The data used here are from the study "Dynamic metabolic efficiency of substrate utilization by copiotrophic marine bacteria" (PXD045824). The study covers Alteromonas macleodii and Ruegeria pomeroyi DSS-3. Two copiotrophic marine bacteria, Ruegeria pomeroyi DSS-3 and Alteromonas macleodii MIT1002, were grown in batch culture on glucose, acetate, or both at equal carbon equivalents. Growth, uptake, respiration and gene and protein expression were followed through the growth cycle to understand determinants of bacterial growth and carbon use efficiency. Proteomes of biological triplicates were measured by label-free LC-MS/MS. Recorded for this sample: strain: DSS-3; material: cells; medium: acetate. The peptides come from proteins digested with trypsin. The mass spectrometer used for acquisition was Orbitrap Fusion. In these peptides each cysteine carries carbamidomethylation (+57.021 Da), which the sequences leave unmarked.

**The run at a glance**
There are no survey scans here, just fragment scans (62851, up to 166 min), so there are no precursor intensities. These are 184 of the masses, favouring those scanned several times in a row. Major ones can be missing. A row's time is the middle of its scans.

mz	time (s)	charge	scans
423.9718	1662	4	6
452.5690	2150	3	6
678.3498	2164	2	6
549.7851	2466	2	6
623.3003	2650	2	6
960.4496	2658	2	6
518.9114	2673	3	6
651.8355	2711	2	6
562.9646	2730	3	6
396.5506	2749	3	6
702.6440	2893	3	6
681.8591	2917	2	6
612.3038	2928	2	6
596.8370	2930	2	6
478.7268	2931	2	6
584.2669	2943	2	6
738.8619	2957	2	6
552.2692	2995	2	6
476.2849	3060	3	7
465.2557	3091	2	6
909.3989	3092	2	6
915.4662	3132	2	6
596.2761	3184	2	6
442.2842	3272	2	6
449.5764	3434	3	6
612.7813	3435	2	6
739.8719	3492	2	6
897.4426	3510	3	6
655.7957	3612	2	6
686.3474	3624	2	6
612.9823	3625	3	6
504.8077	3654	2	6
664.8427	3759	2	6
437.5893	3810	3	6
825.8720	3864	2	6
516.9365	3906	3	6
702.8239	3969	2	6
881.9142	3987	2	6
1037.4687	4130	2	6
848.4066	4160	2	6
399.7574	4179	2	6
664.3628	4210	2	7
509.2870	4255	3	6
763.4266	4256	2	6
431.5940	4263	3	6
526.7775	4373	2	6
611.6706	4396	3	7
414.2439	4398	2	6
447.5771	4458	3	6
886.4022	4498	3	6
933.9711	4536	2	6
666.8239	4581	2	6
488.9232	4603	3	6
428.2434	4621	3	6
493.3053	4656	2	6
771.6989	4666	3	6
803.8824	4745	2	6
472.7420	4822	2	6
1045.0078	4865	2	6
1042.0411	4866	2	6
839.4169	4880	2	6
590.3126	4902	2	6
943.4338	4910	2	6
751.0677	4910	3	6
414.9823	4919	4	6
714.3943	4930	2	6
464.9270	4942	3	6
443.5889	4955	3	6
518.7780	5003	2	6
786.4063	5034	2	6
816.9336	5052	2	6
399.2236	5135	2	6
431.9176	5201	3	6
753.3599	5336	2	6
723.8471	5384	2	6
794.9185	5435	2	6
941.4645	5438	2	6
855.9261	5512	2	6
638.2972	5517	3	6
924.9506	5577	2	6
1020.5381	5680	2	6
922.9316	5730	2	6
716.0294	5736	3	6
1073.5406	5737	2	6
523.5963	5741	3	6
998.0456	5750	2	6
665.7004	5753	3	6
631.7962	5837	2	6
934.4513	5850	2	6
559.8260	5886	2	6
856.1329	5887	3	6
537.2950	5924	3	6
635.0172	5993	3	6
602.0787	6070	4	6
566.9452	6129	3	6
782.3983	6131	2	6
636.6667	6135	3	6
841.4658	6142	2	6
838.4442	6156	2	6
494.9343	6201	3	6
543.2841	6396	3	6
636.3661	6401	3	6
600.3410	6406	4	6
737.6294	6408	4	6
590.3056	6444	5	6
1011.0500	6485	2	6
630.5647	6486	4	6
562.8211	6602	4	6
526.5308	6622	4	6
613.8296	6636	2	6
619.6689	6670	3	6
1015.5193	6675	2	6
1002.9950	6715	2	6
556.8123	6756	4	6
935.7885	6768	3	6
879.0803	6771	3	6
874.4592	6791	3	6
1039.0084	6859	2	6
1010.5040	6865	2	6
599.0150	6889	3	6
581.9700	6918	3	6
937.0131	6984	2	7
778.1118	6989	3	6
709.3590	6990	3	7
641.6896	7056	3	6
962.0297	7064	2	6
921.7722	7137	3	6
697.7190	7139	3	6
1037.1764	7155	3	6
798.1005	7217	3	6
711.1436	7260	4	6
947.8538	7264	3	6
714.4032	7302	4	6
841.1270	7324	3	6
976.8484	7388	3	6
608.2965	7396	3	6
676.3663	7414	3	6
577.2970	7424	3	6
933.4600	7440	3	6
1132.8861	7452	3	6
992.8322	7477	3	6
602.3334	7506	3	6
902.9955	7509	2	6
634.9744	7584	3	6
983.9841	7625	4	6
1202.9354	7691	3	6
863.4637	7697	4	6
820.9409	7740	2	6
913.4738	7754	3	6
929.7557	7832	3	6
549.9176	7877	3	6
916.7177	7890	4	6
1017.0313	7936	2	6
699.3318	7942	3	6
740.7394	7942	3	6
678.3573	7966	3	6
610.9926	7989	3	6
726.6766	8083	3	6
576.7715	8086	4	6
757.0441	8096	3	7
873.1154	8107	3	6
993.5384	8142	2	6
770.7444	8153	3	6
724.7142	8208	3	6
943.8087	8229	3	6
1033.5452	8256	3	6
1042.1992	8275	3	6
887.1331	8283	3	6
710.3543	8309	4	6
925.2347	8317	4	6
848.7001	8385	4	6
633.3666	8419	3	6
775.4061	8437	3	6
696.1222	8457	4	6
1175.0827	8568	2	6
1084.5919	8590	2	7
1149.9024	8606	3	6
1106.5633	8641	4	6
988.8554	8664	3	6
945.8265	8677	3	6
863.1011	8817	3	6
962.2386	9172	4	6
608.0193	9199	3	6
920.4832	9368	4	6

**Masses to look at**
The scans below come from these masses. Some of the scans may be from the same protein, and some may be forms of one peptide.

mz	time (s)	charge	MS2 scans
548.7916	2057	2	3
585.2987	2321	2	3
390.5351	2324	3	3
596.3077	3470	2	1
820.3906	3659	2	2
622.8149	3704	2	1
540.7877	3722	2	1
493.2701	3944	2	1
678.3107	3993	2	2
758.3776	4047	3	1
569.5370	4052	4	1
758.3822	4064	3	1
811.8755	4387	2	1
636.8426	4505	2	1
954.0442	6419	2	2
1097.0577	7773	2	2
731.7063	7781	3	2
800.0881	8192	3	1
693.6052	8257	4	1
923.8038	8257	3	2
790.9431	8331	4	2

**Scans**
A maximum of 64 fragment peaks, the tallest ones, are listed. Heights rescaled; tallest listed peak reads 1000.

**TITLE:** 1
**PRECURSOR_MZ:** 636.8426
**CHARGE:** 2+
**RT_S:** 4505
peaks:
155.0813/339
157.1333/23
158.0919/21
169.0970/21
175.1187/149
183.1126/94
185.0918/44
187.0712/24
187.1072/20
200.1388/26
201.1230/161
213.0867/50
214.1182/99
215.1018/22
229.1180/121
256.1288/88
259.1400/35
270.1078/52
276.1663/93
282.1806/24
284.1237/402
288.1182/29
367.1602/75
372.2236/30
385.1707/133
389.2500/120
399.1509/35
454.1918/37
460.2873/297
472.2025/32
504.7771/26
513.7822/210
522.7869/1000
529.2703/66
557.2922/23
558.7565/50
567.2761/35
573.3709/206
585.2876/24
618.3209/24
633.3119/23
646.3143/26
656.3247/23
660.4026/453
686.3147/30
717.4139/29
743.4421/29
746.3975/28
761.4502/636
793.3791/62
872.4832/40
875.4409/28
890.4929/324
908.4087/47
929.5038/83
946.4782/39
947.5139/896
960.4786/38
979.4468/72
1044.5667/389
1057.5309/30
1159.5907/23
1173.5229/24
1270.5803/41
Fragment assignments: 155.0813 PG internal | 158.0919 y1-NH3 | 175.1187 y1 | 185.0918 DP-CO internal | 187.0712 GE internal | 201.1230 a2 | 213.0867 DP internal | 229.1180 b2 | 259.1400 y2-NH3 | 270.1078 DPG internal | 276.1663 y2 | 284.1237 PGE internal | 288.1182 GET internal | 372.2236 y3-NH3 | 385.1707 PGET internal | 389.2500 y3 | 399.1509 DPGE internal | 460.2873 y4 | 472.2025 PGETS internal | 513.7822 y10-H2O²⁺ | 522.7869 y10²⁺ | 573.3709 y5 | 585.2876 PGETSL internal | 660.4026 y6 | 743.4421 y7-H2O | 761.4502 y7 | 872.4832 y8-H2O | 890.4929 y8 | 929.5038 y9-H2O | 947.5139 y9 | 1044.5667 y10 | 1159.5907 y11
Best hit: LDPGETSLALTR
Confidence in the match: very strong, 99%

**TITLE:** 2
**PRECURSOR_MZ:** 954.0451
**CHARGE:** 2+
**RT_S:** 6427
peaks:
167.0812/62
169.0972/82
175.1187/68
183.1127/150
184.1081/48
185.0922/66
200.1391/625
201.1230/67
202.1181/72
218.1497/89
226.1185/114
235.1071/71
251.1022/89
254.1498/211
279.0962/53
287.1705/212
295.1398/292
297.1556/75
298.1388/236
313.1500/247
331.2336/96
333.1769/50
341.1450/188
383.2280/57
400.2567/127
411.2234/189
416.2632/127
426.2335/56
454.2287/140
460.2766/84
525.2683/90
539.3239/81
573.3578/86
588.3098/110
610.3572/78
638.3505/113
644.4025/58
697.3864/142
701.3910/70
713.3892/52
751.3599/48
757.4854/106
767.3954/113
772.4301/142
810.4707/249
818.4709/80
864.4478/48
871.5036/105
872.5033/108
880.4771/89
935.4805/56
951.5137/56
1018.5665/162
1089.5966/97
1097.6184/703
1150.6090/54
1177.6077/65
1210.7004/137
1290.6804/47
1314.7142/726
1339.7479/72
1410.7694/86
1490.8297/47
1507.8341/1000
Fragment assignments: 169.0972 PA internal | 183.1127 b2-H2O | 200.1391 y2-H2O | 201.1230 b2 | 218.1497 y2 | 226.1185 PQ internal | 254.1498 b3-H2O | 287.1705 SAK internal | 298.1388 PAE internal | 331.2336 y3 | 341.1450 PQD internal | 383.2280 b4-NH3 | 400.2567 b4 | 411.2234 PAEI internal | 426.2335 KPAE internal | 454.2287 IPQD internal | 460.2766 y4 | 525.2683 PQDIA internal | 573.3578 y5 | 638.3505 PQDIAL internal | 644.4025 y6 | 697.3864 b7 | 757.4854 y7 | 810.4707 b8 | 818.4709 y15²⁺ | 872.5033 y8 | 1018.5665 b10-NH3 | 1097.6184 y10 | 1150.6090 b11 | 1210.7004 y11 | 1339.7479 y12 | 1410.7694 y13 | 1507.8341 y14
Best hit: ISAKPAEIPQDIALELAK
Confidence in the match: very strong, 99%
Probably mixed in: DYPSQPQAFVALGDLQR, 2+, precursor 952.98. Ions: 175.1187 y1 | 279.0962 b2 | 416.2632 y3 | 588.3098 y5 | 701.3910 y6 | 772.4301 y7 | 871.5036 y8 | 1089.5966 y10 | 1314.7142 y12

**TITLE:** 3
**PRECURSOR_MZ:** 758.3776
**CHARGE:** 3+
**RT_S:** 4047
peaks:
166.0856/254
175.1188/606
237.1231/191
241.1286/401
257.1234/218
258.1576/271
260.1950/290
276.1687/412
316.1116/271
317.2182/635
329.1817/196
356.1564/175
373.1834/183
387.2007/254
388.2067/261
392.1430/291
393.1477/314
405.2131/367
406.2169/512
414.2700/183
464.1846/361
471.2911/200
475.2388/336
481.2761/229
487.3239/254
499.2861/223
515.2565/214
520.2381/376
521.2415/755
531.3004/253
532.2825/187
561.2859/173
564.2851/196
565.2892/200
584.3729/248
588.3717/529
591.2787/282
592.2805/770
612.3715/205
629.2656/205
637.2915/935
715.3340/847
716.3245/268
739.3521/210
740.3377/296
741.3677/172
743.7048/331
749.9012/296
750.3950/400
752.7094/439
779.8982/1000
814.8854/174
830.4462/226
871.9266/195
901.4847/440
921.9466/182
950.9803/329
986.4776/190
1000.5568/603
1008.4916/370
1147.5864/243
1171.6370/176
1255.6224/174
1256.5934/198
Fragment assignments: 175.1188 y1 | 241.1286 b2-NH3 | 257.1234 ANA internal | 258.1576 b2 | 356.1564 b3-NH3 | 373.1834 b3 | 515.2565 b10²⁺ | 532.2825 y4 | 637.2915 b12²⁺ | 715.3340 b7 | 752.7094 p-NH3³⁺ | 779.8982 y14²⁺ | 814.8854 b16²⁺ | 830.4462 y7 | 901.4847 y8 | 921.9466 b18²⁺ | 950.9803 y18²⁺ | 1000.5568 y9 | 1008.4916 y19²⁺
Best hit: TRDLGGDASREDVANALTQQR
Confidence in the match: very strong, 99%

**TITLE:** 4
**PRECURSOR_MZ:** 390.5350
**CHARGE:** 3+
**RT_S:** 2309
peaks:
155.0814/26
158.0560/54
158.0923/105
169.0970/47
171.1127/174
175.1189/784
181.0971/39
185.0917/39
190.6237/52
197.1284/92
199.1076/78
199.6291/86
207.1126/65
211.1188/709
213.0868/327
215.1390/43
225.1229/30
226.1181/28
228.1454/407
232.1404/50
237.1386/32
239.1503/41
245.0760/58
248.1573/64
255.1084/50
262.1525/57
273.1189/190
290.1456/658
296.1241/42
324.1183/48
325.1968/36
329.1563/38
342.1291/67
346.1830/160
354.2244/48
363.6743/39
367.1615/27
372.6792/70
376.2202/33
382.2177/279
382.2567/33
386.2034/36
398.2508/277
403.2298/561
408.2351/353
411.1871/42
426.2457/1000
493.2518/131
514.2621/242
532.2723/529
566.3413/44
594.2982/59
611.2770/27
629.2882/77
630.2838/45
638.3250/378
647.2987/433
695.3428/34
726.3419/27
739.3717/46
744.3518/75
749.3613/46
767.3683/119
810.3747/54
Fragment assignments: 158.0923 y1-NH3 | 171.1127 PT-CO internal | 175.1189 y1 | 181.0971 PT-H2O internal | 185.0917 PD-CO internal | 199.1076 PT internal | 211.1188 b2-NH3 | 213.0868 PD internal | 228.1454 b2 | 245.0760 DE internal | 262.1525 b5²⁺ | 273.1189 y2-NH3 | 290.1456 y2 | 324.1183 PDE-H2O internal | 325.1968 b3 | 342.1291 PDE internal | 363.6743 y6-H2O²⁺ | 372.6792 y6²⁺ | 386.2034 y3-NH3 | 398.2508 a4 | 403.2298 y3 | 408.2351 b4-H2O | 411.1871 PTPD internal | 426.2457 b4 | 514.2621 y4-H2O | 532.2723 y4 | 629.2882 y5-H2O | 638.3250 b6 | 647.2987 y5 | 726.3419 y6-H2O | 739.3717 a7 | 744.3518 y6 | 749.3613 b7-H2O | 767.3683 b7
Best hit: ARPTPDEIDR
Confidence in the match: very strong, 99%

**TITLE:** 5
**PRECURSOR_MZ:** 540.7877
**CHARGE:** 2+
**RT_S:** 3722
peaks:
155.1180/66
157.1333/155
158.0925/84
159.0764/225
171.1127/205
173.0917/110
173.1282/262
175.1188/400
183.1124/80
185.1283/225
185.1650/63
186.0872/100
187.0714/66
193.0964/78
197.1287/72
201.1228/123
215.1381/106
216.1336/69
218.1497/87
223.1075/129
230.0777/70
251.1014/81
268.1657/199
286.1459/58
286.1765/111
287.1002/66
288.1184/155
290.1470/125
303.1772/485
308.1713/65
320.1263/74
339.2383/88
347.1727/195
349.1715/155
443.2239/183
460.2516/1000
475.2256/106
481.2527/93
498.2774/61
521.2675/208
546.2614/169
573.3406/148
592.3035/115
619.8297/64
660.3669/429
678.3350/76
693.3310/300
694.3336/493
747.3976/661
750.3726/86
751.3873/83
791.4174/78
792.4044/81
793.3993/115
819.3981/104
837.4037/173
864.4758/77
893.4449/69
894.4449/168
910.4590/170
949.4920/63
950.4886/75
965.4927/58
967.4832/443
Fragment assignments: 158.0925 y1-NH3 | 171.1127 b2 | 175.1188 y1 | 443.2239 y4-NH3 | 460.2516 y4 | 573.3406 y5 | 660.3669 y6 | 747.3976 y7 | 910.4590 y8 | 967.4832 y9
Best hit: LGYSSIPTSR
Confidence in the match: very strong, 99%
Probably mixed in: LATVFAGDQR, 2+, precursor 539.29. Ions: 185.1283 b2 | 286.1765 b3 | 303.1772 y2 | 475.2256 y4 | 546.2614 y5 | 693.3310 y6 | 792.4044 y7 | 893.4449 y8

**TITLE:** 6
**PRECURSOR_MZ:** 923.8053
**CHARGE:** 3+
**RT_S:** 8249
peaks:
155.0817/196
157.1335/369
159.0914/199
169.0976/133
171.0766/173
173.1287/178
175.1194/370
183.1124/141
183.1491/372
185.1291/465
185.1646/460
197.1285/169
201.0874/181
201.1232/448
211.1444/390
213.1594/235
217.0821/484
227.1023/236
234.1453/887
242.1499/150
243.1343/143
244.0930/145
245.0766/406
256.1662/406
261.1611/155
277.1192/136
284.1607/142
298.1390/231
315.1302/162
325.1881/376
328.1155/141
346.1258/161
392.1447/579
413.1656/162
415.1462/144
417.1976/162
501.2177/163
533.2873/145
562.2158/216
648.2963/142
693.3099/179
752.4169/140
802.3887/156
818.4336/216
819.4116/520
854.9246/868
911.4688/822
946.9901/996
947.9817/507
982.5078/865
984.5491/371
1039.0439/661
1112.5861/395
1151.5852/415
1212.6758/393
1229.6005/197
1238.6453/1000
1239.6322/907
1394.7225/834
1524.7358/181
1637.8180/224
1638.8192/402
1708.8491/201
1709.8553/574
Fragment assignments: 157.1335 LA-CO internal | 173.1287 a2 | 183.1124 b2-H2O | 185.1291 LA internal | 201.0874 AE internal | 201.1232 b2 | 217.0821 TD internal | 234.1453 y2 | 244.0930 NE internal | 245.0766 DE internal | 256.1662 LAA internal | 261.1611 FL internal | 277.1192 EF internal | 284.1607 b3-H2O | 315.1302 ANE internal | 328.1155 TDE-H2O internal | 346.1258 TDE internal | 392.1447 DEF internal | 417.1976 b4 | 693.3099 b6 | 819.4116 y15²⁺ | 854.9246 y16²⁺ | 911.4688 y17²⁺ | 946.9901 y18²⁺ | 982.5078 y19²⁺ | 1039.0439 y20²⁺ | 1112.5861 y21²⁺ | 1229.6005 b12-NH3 | 1238.6453 y11 | 1394.7225 y13 | 1637.8180 y15 | 1638.8192 y15 isotope | 1708.8491 y16
Best hit: LSTDEFLAALANEGVSAETVRDFVSK
Confidence in the match: very strong, 99%

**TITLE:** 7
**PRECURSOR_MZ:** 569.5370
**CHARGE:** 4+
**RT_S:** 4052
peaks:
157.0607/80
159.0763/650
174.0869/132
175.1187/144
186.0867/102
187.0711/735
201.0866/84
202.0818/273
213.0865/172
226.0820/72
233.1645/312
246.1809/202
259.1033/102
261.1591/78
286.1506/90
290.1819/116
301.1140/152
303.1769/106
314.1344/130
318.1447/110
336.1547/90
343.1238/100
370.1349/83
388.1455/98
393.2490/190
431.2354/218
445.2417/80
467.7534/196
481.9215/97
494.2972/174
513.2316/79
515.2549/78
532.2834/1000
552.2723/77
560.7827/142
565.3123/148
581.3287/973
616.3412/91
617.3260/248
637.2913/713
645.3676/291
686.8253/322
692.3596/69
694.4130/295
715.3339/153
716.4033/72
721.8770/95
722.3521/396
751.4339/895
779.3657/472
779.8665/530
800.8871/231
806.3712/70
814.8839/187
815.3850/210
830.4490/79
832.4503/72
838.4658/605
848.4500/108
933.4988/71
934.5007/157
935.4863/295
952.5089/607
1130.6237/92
Fragment assignments: 175.1187 y1 | 286.1506 y2-NH3 | 301.1140 GGDA internal | 303.1769 y2 | 431.2354 y3 | 515.2549 b10²⁺ | 532.2834 y4 | 637.2913 b12²⁺ | 645.3676 y5 | 686.8253 b13²⁺ | 715.3339 b7 | 716.4033 y6 | 779.3657 b15²⁺ | 779.8665 b15²⁺ isotope | 806.3712 b16-NH3²⁺ | 814.8839 b16²⁺ | 815.3850 b16²⁺ isotope | 830.4490 y7
Best hit: TRDLGGDASREDVANALTQQR as its M+2 isotope
Confidence in the match: very strong, 99%

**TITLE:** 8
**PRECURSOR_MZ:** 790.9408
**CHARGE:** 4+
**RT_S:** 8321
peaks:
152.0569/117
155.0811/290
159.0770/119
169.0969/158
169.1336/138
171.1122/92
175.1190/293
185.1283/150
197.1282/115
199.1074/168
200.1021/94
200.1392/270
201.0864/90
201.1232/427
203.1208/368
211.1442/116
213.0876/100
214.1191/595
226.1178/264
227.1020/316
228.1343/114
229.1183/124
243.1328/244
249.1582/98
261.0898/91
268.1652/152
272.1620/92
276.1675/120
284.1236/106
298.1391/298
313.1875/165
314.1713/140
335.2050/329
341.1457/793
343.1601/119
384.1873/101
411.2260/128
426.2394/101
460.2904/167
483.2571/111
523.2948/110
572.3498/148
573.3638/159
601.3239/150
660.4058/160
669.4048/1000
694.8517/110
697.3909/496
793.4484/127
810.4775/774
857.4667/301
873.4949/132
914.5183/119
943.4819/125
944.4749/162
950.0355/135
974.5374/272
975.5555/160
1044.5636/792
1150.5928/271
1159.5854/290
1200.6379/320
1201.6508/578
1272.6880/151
Against scan 2, the neutral mass is about 1253.66 Da heavier. Recurring here: scan 2's b2, b7, b8 and b11.
Fragment assignments: 175.1190 y1 | 201.1232 b2 | 249.1582 b5²⁺ | 272.1620 b3 | 276.1675 y2 | 284.1236 PGE internal | 298.1391 PAE internal | 314.1713 AEI internal | 341.1457 PQD internal | 411.2260 PAEI internal | 460.2904 y4 | 573.3638 y5 | 660.4058 y6 | 697.3909 b7 | 793.4484 b8-NH3 | 810.4775 b8 | 857.4667 y16²⁺ | 1044.5636 y10 | 1150.5928 b11 | 1159.5854 y11 | 1200.6379 b23²⁺ | 1272.6880 y12
Best hit: ISAKPAEIPQDIALELAKLDPGETSLALTR
Confidence in the match: very strong, 99%

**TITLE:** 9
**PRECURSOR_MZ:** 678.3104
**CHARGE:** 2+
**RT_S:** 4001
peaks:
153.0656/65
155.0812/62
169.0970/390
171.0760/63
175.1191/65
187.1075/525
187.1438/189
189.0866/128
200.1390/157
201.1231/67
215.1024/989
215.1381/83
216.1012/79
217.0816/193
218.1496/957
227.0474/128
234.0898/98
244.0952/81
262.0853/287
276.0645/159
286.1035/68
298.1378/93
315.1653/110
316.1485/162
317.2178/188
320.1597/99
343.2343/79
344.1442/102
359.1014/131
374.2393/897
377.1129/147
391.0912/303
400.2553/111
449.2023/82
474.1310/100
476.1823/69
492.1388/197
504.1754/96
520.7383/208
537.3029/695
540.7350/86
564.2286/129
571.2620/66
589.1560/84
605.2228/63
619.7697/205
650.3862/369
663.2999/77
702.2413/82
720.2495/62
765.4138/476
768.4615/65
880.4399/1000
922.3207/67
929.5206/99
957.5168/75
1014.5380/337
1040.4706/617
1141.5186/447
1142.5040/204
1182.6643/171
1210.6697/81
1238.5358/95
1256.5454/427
Fragment assignments: 187.1075 a2 | 189.0866 DT-CO internal | 200.1390 y2-H2O | 201.1231 y2-NH3 | 215.1024 b2 | 217.0816 DT internal | 218.1496 y2 | 234.0898 TC-CO internal | 262.0853 TC internal | 276.0645 CD internal | 298.1378 b3-H2O | 316.1485 b3 | 317.2178 y3 | 320.1597 YGV internal | 344.1442 DDL internal | 359.1014 DTC-H2O internal | 374.2393 y4 | 377.1129 DTC internal | 391.0912 CDD internal | 449.2023 DLYG internal | 476.1823 b4 | 492.1388 DTCD internal | 504.1754 CDDL internal | 520.7383 y9²⁺ | 537.3029 y5 | 571.2620 y10²⁺ | 619.7697 y11-H2O²⁺ | 650.3862 y6 | 765.4138 y7 | 880.4399 y8 | 1040.4706 y9 | 1141.5186 y10 | 1238.5358 y11-H2O | 1256.5454 y11
Best hit: VDTCDDLYGVAK
Confidence in the match: very strong, 99%
Probably mixed in: TLSMRPASIGPVK, 2+, precursor 678.89. Ions: 215.1381 b2 | 343.2343 y3 | 400.2553 y4 | 768.4615 y8 | 957.5168 b9 | 1014.5380 b10

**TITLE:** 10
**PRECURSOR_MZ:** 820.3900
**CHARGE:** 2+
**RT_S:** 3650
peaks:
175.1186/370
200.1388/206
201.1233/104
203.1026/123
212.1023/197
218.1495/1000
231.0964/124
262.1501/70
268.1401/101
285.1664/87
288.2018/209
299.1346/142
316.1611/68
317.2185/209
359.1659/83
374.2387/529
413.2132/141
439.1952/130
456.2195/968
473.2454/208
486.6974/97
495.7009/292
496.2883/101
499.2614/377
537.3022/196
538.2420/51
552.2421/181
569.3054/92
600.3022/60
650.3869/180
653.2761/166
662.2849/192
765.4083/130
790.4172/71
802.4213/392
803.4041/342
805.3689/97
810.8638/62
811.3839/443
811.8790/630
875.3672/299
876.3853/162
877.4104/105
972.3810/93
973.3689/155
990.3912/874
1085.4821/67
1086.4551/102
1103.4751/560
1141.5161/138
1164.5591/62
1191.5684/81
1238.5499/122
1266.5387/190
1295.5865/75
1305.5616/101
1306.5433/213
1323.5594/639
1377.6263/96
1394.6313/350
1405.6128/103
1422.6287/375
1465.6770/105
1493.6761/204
Relative to scan 9, this peptide measures about 284.16 Da heavier. The peaks in common include that scan's y2, y3, y4, y5, y6, y7 and y10. Moved by the same mass: that scan's b2 to 499.2614 (b4 here).
Fragment assignments: 200.1388 y2-H2O | 201.1233 y2-NH3 | 218.1495 y2 | 268.1401 b2-NH3 | 285.1664 b2 | 317.2185 y3 | 374.2387 y4 | 486.6974 b8-H2O²⁺ | 495.7009 b8²⁺ | 499.2614 b4 | 537.3022 y5 | 552.2421 b9²⁺ | 650.3869 y6 | 653.2761 b11-H2O²⁺ | 662.2849 b11²⁺ | 765.4083 y7 | 811.3839 p-H2O²⁺ | 811.8790 p-NH3²⁺ | 875.3672 b7 | 972.3810 b8-H2O | 973.3689 b8-NH3 | 990.3912 b8 | 1086.4551 b9-NH3 | 1103.4751 b9 | 1141.5161 y10 | 1238.5499 a10 | 1266.5387 b10 | 1305.5616 b11-H2O | 1306.5433 b11-NH3 | 1323.5594 b11 | 1394.6313 a12 | 1405.6128 b12-NH3 | 1422.6287 b12 | 1465.6770 a13 | 1493.6761 b13
Best hit: QRVDTCDDLYGVAK
Confidence in the match: very strong, 99%

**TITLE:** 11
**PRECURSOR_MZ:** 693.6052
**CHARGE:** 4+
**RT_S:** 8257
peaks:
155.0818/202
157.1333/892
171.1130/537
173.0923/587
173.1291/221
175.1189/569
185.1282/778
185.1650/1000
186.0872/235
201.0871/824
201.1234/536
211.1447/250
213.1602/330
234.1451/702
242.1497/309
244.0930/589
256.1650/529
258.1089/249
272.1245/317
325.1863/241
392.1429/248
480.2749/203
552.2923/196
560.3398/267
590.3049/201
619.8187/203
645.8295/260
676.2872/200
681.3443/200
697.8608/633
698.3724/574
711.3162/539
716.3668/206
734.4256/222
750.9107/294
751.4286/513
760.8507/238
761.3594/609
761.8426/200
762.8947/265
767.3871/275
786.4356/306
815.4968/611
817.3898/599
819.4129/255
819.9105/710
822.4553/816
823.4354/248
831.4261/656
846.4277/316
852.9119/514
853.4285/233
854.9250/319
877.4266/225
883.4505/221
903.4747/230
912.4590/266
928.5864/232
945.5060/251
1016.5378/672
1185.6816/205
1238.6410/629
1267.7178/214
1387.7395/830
Fragment assignments: 173.1291 a2 | 201.1234 b2 | 234.1451 y2 | 480.2749 y4 | 619.8187 y11²⁺ | 697.8608 y13²⁺ | 819.4129 y15²⁺ | 819.9105 y15²⁺ isotope | 846.4277 y16-NH3²⁺ | 854.9250 y16²⁺ | 877.4266 b8 | 1238.6410 y11
Best hit: LSTDEFLAALANEGVSAETVRDFVSK as its M+2 isotope
Confidence in the match: strong, 90%

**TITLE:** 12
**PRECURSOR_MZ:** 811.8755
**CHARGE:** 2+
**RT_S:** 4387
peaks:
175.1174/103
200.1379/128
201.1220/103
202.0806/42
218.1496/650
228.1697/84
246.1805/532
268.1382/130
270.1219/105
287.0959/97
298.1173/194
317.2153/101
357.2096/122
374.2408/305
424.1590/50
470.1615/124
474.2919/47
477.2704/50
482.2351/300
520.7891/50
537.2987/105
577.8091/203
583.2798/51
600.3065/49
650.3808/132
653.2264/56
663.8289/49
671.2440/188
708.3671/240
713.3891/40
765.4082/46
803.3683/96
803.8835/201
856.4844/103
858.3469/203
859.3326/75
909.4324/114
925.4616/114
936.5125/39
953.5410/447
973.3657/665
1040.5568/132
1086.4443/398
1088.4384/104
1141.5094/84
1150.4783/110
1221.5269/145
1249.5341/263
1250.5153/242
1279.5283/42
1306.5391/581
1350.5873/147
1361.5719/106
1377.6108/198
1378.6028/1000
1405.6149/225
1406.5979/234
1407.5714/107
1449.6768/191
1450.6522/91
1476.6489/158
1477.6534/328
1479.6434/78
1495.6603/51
Against scan 10, this peptide measures about 17.03 Da lighter. Recurring here: scan 10's y2, y3, y4, y5, y6, y7 and y10. Shifted by that mass: that scan's b2 to 268.1382, b4 to 482.2351, b7 to 858.3469, b8 to 973.3657, b9 to 1086.4443.
Fragment assignments: 200.1379 y2-H2O | 201.1220 y2-NH3 | 218.1496 y2 | 268.1382 b2 | 317.2153 y3 | 357.2096 y4-NH3 | 374.2408 y4 | 482.2351 b4 | 537.2987 y5 | 583.2798 b5 | 650.3808 y6 | 765.4082 y7 | 803.3683 p-NH3²⁺ | 858.3469 b7 | 973.3657 b8 | 1086.4443 b9 | 1141.5094 y10 | 1249.5341 b10 | 1306.5391 b11 | 1377.6108 a12 | 1405.6149 b12 | 1476.6489 b13
Best hit: (-17.03)-QRVDTCDDLYGVAK
Confidence in the match: very strong, 99%

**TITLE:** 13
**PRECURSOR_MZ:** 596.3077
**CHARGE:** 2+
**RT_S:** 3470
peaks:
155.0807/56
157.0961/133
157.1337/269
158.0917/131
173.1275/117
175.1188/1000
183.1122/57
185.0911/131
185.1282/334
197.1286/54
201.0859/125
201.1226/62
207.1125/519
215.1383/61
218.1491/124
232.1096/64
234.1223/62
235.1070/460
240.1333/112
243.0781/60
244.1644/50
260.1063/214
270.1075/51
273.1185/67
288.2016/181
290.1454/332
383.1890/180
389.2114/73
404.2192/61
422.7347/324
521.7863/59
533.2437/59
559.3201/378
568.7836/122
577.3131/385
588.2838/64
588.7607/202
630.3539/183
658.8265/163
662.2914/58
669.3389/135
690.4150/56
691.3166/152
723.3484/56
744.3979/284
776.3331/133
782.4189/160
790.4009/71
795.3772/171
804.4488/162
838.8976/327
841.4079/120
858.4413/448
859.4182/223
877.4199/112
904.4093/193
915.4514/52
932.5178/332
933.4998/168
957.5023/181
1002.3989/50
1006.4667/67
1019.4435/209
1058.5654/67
Fragment assignments: 158.0917 y1-NH3 | 175.1188 y1 | 232.1096 a2 | 243.0781 b2-NH3 | 260.1063 b2 | 521.7863 y9-H2O²⁺ | 559.3201 y5-H2O | 690.4150 y6 | 932.5178 y8
Best hit: MQQNLTTLSR
Confidence in the match: strong, 90%

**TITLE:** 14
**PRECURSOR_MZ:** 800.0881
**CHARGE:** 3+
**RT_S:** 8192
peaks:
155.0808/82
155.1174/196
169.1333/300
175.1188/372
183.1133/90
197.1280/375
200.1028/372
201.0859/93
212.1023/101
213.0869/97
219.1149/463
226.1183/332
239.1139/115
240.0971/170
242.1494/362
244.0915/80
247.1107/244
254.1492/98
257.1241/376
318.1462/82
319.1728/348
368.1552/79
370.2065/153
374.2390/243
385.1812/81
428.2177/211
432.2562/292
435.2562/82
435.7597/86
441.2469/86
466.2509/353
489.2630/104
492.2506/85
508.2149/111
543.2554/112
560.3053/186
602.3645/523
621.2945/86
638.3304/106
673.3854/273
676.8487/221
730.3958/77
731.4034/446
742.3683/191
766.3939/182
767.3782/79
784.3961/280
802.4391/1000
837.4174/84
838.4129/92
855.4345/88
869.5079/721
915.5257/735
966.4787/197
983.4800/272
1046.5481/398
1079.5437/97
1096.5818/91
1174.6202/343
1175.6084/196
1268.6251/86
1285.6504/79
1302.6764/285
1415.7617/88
Fragment assignments: 175.1188 y1 | 200.1028 AQ internal | 201.0859 AE internal | 239.1139 b3-H2O | 240.0971 b3-NH3 | 242.1494 LQ internal | 257.1241 b3 | 319.1728 y3 | 368.1552 b4-NH3 | 370.2065 QIQ internal | 385.1812 b4 | 432.2562 y4 | 441.2469 LQAQ internal | 543.2554 b6 | 602.3645 y6 | 638.3304 b7-H2O | 731.4034 y7 | 766.3939 b8-H2O | 767.3782 b8-NH3 | 784.3961 b8 | 802.4391 y8 | 837.4174 b9-H2O | 838.4129 b9-NH3 | 855.4345 b9 | 915.5257 y9 | 966.4787 b10-NH3 | 983.4800 b10 | 1046.5481 y10 | 1079.5437 b11-NH3 | 1096.5818 b11 | 1174.6202 y11 | 1285.6504 y12-NH3 | 1302.6764 y12 | 1415.7617 y13
Best hit: QGAQGTLQAQIQQMIAEGILSGR
Confidence in the match: very strong, 99%

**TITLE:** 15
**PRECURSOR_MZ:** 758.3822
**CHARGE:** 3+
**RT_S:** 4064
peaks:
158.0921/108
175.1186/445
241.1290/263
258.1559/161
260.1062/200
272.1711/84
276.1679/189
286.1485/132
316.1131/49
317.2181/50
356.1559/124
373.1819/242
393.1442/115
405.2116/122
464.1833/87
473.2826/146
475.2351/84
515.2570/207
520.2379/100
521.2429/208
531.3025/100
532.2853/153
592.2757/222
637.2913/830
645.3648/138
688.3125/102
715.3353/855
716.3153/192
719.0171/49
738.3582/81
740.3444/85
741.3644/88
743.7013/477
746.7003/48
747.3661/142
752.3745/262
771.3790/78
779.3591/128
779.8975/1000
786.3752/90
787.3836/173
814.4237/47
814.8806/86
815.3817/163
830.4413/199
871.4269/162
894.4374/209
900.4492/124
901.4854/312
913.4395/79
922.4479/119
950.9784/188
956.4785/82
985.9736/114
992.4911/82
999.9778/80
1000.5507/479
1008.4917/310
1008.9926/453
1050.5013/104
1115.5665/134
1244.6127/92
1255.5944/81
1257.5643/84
Same precursor as scan 3 and at about the same time. Recurring here: scan 3's y1, y4, y7, y8, y9, y14²⁺, y18²⁺ and y19²⁺.
Fragment assignments: 158.0921 y1-NH3 | 175.1186 y1 | 241.1290 b2-NH3 | 258.1559 b2 | 286.1485 y2-NH3 | 356.1559 b3-NH3 | 373.1819 b3 | 515.2570 b10²⁺ | 532.2853 y4 | 637.2913 b12²⁺ | 645.3648 y5 | 715.3353 b7 | 752.3745 p-H2O³⁺ | 771.3790 y14-NH3²⁺ | 779.3591 b15²⁺ | 779.8975 y14²⁺ | 786.3752 b8 | 814.8806 b16²⁺ | 815.3817 b16²⁺ isotope | 830.4413 y7 | 871.4269 b17²⁺ | 894.4374 y17²⁺ | 901.4854 y8 | 913.4395 b18-NH3²⁺ | 950.9784 y18²⁺ | 985.9736 b19²⁺ | 999.9778 y19-NH3²⁺ | 1000.5507 y9 | 1008.4917 y19²⁺ | 1008.9926 y19²⁺ isotope | 1115.5665 y10 | 1244.6127 y11
Best hit: TRDLGGDASREDVANALTQQR
Confidence in the match: very strong, 99%

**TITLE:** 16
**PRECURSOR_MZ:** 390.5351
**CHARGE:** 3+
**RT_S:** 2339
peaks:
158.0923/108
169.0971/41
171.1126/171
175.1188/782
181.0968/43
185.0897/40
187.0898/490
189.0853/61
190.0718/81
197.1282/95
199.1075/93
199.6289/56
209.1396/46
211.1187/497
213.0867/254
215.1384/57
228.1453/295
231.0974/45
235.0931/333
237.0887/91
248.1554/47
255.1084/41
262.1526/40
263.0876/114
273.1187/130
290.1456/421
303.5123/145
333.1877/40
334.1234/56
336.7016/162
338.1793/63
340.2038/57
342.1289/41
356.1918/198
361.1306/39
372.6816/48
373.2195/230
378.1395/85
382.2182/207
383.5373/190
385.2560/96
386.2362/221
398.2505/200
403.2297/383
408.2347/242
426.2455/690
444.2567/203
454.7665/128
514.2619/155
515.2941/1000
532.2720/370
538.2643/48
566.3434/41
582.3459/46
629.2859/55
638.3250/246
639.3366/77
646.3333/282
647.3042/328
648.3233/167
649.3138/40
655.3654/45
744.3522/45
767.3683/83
Same precursor as scan 4. Shared peaks include scan 4's b7, y1, y2, y3, y4, y5, y6 and y6²⁺.
Fragment assignments: 158.0923 y1-NH3 | 171.1126 PT-CO internal | 175.1188 y1 | 181.0968 PT-H2O internal | 199.1075 PT internal | 211.1187 b2-NH3 | 213.0867 PD internal | 228.1453 b2 | 262.1526 b5²⁺ | 273.1187 y2-NH3 | 290.1456 y2 | 342.1289 PDE internal | 372.6816 y6²⁺ | 398.2505 a4 | 403.2297 y3 | 408.2347 b4-H2O | 426.2455 b4 | 514.2619 y4-H2O | 532.2720 y4 | 629.2859 y5-H2O | 638.3250 b6 | 647.3042 y5 | 744.3522 y6 | 767.3683 b7
Best hit: ARPTPDEIDR
Confidence in the match: very strong, 99%

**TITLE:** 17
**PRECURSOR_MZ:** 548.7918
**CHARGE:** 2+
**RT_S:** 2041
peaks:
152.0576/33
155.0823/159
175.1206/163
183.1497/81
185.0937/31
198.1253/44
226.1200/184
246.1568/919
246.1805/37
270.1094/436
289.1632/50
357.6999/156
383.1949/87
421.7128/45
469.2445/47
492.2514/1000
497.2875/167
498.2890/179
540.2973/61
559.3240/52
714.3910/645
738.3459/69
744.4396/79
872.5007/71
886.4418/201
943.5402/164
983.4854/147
Fragment assignments: 155.0823 PG internal | 175.1206 y1 | 183.1497 a2 | 198.1253 PQ-CO internal | 226.1200 PQ internal | 246.1568 y2 | 270.1094 PGD internal | 357.6999 y6²⁺ | 383.1949 b4 | 469.2445 DPQK internal | 492.2514 y9²⁺ | 714.3910 y6 | 886.4418 y8 | 983.4854 y9
Best hit: IPGDPQKDAR
Confidence in the match: very strong, 99%

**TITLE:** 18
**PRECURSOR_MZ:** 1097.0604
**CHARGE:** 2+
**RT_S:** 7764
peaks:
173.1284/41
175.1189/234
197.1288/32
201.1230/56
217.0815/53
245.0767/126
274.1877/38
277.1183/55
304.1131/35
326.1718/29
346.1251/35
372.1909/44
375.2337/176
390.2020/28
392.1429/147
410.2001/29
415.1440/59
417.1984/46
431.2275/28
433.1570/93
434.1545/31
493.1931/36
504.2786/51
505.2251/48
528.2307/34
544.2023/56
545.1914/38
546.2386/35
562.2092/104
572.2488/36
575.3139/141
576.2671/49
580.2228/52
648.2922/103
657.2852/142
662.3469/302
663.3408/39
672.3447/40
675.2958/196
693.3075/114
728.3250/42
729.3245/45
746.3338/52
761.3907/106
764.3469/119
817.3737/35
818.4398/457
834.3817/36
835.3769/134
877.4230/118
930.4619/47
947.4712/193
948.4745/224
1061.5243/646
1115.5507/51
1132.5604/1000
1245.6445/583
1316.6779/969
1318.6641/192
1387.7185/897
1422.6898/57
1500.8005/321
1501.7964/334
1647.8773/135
Against scan 6, this peptide measures about 576.29 Da lighter. Recurring here: that scan's b2, b4 and b6. Shifted by that mass: that scan's y11 to 662.3469 (y6 here), y13 to 818.4398 (y8 here), y15 to 1061.5243 (y10 here), y16 to 1132.5604 (y11 here).
Fragment assignments: 173.1284 a2 | 175.1189 y1 | 201.1230 b2 | 217.0815 TD internal | 245.0767 DE internal | 274.1877 y2 | 277.1183 EF internal | 304.1131 STD internal | 346.1251 TDE internal | 372.1909 EFL-H2O internal | 375.2337 y3 | 390.2020 EFL internal | 392.1429 DEF internal | 417.1984 b4 | 433.1570 STDE internal | 493.1931 TDEF internal | 504.2786 y4 | 528.2307 b5-H2O | 546.2386 b5 | 575.3139 y5 | 662.3469 y6 | 675.2958 b6-H2O | 693.3075 b6 | 818.4398 y8 | 877.4230 b8 | 930.4619 b9-H2O | 947.4712 y9 | 948.4745 b9 | 1061.5243 y10 | 1132.5604 y11 | 1245.6445 y12 | 1316.6779 y13 | 1387.7185 y14 | 1500.8005 y15 | 1501.7964 y15 isotope | 1647.8773 y16
Best hit: LSTDEFLAALANEGVSAETVR
Confidence in the match: strong, 90%

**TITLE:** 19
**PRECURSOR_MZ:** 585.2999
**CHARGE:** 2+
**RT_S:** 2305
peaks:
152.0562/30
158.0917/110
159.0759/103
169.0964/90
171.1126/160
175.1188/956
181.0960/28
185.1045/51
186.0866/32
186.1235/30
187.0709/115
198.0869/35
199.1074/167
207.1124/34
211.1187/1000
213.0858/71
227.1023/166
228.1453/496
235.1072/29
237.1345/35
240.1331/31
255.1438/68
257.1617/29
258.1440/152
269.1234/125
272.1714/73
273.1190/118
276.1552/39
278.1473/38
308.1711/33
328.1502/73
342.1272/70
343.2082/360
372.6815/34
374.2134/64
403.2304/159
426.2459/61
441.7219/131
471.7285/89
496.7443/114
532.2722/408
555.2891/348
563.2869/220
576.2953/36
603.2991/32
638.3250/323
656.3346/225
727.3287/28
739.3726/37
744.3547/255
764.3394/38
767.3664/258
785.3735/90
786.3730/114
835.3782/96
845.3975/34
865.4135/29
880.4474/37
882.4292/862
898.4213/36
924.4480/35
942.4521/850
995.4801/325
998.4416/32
The same neutral mass as scan 16, at another charge. Shared peaks include scan 16's b4, b6, b7, y1, y3, y4, y6 and y6²⁺.
Fragment assignments: 158.0917 y1-NH3 | 171.1126 PT-CO internal | 175.1188 y1 | 181.0960 PT-H2O internal | 199.1074 PT internal | 211.1187 b2-NH3 | 213.0858 PD internal | 228.1453 b2 | 273.1190 y2-NH3 | 308.1711 b3-NH3 | 342.1272 PDE internal | 372.6815 y6²⁺ | 403.2304 y3 | 426.2459 b4 | 471.7285 y8²⁺ | 532.2722 y4 | 576.2953 p-H2O²⁺ | 638.3250 b6 | 727.3287 y6-NH3 | 739.3726 a7 | 744.3547 y6 | 767.3664 b7 | 845.3975 y7 | 880.4474 b8 | 924.4480 y8-H2O | 942.4521 y8 | 995.4801 b9
Best hit: ARPTPDEIDR
Confidence in the match: very strong, 99%
Probably mixed in: ASQPETPDAPR, 2+, precursor 584.78. Ions: 159.0759 b2 | 272.1714 y2 | 343.2082 y3 | 555.2891 y5 | 656.3346 y6 | 785.3735 y7 | 882.4292 y8

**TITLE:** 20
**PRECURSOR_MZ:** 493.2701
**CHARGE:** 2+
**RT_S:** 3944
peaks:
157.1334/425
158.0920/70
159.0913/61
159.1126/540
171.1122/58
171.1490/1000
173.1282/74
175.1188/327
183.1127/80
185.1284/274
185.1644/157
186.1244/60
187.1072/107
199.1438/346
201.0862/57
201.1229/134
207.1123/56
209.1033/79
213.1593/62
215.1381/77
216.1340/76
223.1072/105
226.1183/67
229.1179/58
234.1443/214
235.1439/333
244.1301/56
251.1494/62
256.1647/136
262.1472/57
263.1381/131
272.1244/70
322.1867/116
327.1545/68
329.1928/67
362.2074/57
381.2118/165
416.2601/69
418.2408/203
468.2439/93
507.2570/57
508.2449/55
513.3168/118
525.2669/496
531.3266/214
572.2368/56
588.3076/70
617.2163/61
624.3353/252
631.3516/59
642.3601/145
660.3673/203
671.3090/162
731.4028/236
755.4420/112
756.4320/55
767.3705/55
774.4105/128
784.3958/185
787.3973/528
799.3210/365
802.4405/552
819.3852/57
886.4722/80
Fragment assignments: 171.1490 a2 | 199.1438 b2 | 216.1340 y2-H2O | 226.1183 VGS-H2O internal | 234.1443 y2 | 244.1301 VGS internal | 263.1381 y5²⁺ | 362.2074 b3 | 381.2118 y3 | 468.2439 y4 | 507.2570 y5-H2O | 508.2449 y5-NH3 | 525.2669 y5 | 624.3353 y6 | 787.3973 y7 | 886.4722 y8
Best hit: VVYVGSFSK
Confidence in the match: very strong, 99%
Probably mixed in: ALAAELGVSR, 2+, precursor 493.79. Ions: 175.1188 y1 | 185.1284 b2 | 256.1647 b3 | 418.2408 y4 | 531.3266 y5 | 660.3673 y6 | 731.4028 y7 | 802.4405 y8

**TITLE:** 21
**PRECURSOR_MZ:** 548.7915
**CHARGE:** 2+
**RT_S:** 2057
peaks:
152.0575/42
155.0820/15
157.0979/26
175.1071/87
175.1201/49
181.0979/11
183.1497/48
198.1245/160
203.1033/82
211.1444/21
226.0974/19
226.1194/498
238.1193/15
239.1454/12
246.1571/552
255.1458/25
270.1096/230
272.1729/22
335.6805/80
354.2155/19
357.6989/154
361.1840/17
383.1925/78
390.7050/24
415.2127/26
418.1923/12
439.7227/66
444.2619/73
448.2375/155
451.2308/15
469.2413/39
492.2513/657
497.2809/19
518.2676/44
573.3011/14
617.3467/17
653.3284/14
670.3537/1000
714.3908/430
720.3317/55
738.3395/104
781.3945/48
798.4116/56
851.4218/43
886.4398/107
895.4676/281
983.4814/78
The same precursor as scan 17 and at about the same time. Recurring here: that scan's b4, y1, y2, y6, y6²⁺, y8, y9 and y9²⁺.
Fragment assignments: 155.0820 PG internal | 175.1201 y1 | 183.1497 a2 | 198.1245 PQ-CO internal | 211.1444 b2 | 226.1194 PQ internal | 246.1571 y2 | 270.1096 PGD internal | 354.2155 PQK internal | 357.6989 y6²⁺ | 361.1840 y3 | 383.1925 b4 | 415.2127 y7²⁺ | 469.2413 DPQK internal | 492.2513 y9²⁺ | 617.3467 y5 | 714.3908 y6 | 851.4218 b8 | 886.4398 y8 | 983.4814 y9
Best hit: IPGDPQKDAR
Confidence in the match: very strong, 99%
Probably mixed in: TTPQPETAPR, 2+, precursor 549.28. Ions: 203.1033 b2 | 272.1729 y2 | 573.3011 y5 | 670.3537 y6 | 798.4116 y7 | 895.4676 y8

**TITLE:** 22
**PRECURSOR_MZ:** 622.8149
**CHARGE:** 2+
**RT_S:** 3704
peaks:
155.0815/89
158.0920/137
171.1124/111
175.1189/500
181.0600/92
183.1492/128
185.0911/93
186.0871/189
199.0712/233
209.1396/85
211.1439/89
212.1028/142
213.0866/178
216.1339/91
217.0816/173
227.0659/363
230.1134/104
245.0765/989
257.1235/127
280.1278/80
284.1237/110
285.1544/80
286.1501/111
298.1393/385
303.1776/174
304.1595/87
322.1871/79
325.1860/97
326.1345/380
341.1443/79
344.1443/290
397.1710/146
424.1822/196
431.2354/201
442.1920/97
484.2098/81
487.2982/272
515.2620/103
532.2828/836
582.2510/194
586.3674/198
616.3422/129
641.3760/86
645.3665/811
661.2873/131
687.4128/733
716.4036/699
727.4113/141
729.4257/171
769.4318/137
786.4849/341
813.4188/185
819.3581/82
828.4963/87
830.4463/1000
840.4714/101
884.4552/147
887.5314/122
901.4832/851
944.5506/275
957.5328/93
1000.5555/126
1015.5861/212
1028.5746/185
Against scan 3, this peptide measures about 1028.50 Da lighter. Shared peaks include scan 3's y1, y4, y7, y8 and y9.
Fragment assignments: 158.0920 y1-NH3 | 171.1124 VA internal | 175.1189 y1 | 186.0871 AN internal | 212.1028 TQ-H2O internal | 217.0816 a2 | 227.0659 b2-H2O | 230.1134 TQ internal | 245.0765 b2 | 257.1235 QQ internal | 285.1544 VAN internal | 286.1501 y2-NH3 | 303.1776 y2 | 326.1345 b3-H2O | 344.1443 b3 | 397.1710 b4-H2O | 431.2354 y3 | 532.2828 y4 | 582.2510 b6-H2O | 645.3665 y5 | 716.4036 y6 | 813.4188 y7-NH3 | 830.4463 y7 | 884.4552 y8-NH3 | 901.4832 y8 | 1000.5555 y9
Best hit: EDVANALTQQR
Confidence in the match: very strong, 99%
Probably mixed in: ETAGTVTVAQIR, 2+, precursor 623.34. Ions: 487.2982 y4 | 586.3674 y5 | 687.4128 y6 | 786.4849 y7 | 887.5314 y8 | 944.5506 y9 | 1015.5861 y10

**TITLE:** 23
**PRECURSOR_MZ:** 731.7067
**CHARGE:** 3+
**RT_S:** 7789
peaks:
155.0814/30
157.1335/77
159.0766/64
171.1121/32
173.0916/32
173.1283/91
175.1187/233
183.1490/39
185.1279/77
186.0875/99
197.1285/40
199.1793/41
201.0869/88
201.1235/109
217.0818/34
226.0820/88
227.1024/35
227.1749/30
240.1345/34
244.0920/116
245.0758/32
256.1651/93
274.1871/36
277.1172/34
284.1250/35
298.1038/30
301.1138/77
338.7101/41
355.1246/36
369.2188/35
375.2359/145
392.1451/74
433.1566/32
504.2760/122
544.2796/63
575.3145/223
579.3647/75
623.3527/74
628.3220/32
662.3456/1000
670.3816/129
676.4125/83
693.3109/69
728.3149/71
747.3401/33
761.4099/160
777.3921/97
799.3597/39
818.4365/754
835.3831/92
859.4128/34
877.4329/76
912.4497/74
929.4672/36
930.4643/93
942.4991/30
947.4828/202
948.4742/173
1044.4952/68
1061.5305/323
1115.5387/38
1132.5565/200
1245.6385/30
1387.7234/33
Same neutral mass as scan 18, at another charge and at about the same time. The peaks in common include that scan's y4, y5, y6, y8, y9, y11, y12 and y14.
Fragment assignments: 157.1335 LA-CO internal | 159.0766 SA internal | 173.0916 AE-CO internal | 173.1283 a2 | 175.1187 y1 | 185.1279 LA internal | 186.0875 AN internal | 201.0869 AE internal | 201.1235 b2 | 217.0818 TD internal | 226.0820 NE-H2O internal | 244.0920 NE internal | 245.0758 DE internal | 256.1651 LAA internal | 274.1871 y2 | 277.1172 EF internal | 301.1138 NEG internal | 375.2359 y3 | 392.1451 DEF internal | 433.1566 STDE internal | 504.2760 y4 | 575.3145 y5 | 662.3456 y6 | 693.3109 b6 | 761.4099 y7 | 818.4365 y8 | 859.4128 b8-H2O | 877.4329 b8 | 929.4672 y9-H2O | 930.4643 b9-H2O | 947.4828 y9 | 948.4742 b9 | 1044.4952 y10-NH3 | 1115.5387 y11-NH3 | 1132.5565 y11 | 1245.6385 y12 | 1387.7234 y14
Best hit: LSTDEFLAALANEGVSAETVR
Confidence in the match: very strong, 99%

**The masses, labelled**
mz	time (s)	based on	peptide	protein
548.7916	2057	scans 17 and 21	IPGDPQKDAR	Parvulin-like PPIase (Q5LQN2)
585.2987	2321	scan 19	ARPTPDEIDR	Parvulin-like PPIase (Q5LQN2)
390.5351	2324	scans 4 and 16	ARPTPDEIDR	Parvulin-like PPIase (Q5LQN2)
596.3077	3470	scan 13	MQQNLTTLSR	Parvulin-like PPIase (Q5LQN2)
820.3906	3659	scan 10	QRVDTCDDLYGVAK	Parvulin-like PPIase (Q5LQN2)
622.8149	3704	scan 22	EDVANALTQQR	Parvulin-like PPIase (Q5LQN2)
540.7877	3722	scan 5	LGYSSIPTSR	tauR
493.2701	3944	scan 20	VVYVGSFSK	tauR
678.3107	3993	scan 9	VDTCDDLYGVAK	Parvulin-like PPIase (Q5LQN2)
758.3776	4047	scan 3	TRDLGGDASREDVANALTQQR	Parvulin-like PPIase (Q5LQN2)
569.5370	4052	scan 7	TRDLGGDASREDVANALTQQR as its M+2 isotope	Parvulin-like PPIase (Q5LQN2)
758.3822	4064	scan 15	TRDLGGDASREDVANALTQQR	Parvulin-like PPIase (Q5LQN2)
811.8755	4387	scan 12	(-17.03)-QRVDTCDDLYGVAK	Parvulin-like PPIase (Q5LQN2)
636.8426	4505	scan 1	LDPGETSLALTR	Parvulin-like PPIase (Q5LQN2)
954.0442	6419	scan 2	ISAKPAEIPQDIALELAK	Parvulin-like PPIase (Q5LQN2)
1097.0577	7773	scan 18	LSTDEFLAALANEGVSAETVR	Parvulin-like PPIase (Q5LQN2)
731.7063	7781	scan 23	LSTDEFLAALANEGVSAETVR	Parvulin-like PPIase (Q5LQN2)
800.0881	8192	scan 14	QGAQGTLQAQIQQMIAEGILSGR	tauR
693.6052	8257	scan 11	LSTDEFLAALANEGVSAETVRDFVSK as its M+2 isotope	Parvulin-like PPIase (Q5LQN2)
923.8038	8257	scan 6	LSTDEFLAALANEGVSAETVRDFVSK	Parvulin-like PPIase (Q5LQN2)
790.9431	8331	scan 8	ISAKPAEIPQDIALELAKLDPGETSLALTR	Parvulin-like PPIase (Q5LQN2)

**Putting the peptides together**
- Scans 1, 2, 3, 4, 6, 7, 8, 9, 10, 11, 12, 13, 15, 16, 17, 18, 19, 21, 22 and 23: 12 peptides of Parvulin-like PPIase (SPO2456, Q5LQN2). These scans cover residues 1-10, 64-73, 111-136, 152-161, 304-317, 327-356 and 371-391 of its 412 residues.
- Scans 5, 14 and 20: 3 peptides of Taurine transcriptional regulator (tauR, Q5LMK1). These scans cover residues 12-34, 322-330 and 462-471 of its 488 residues.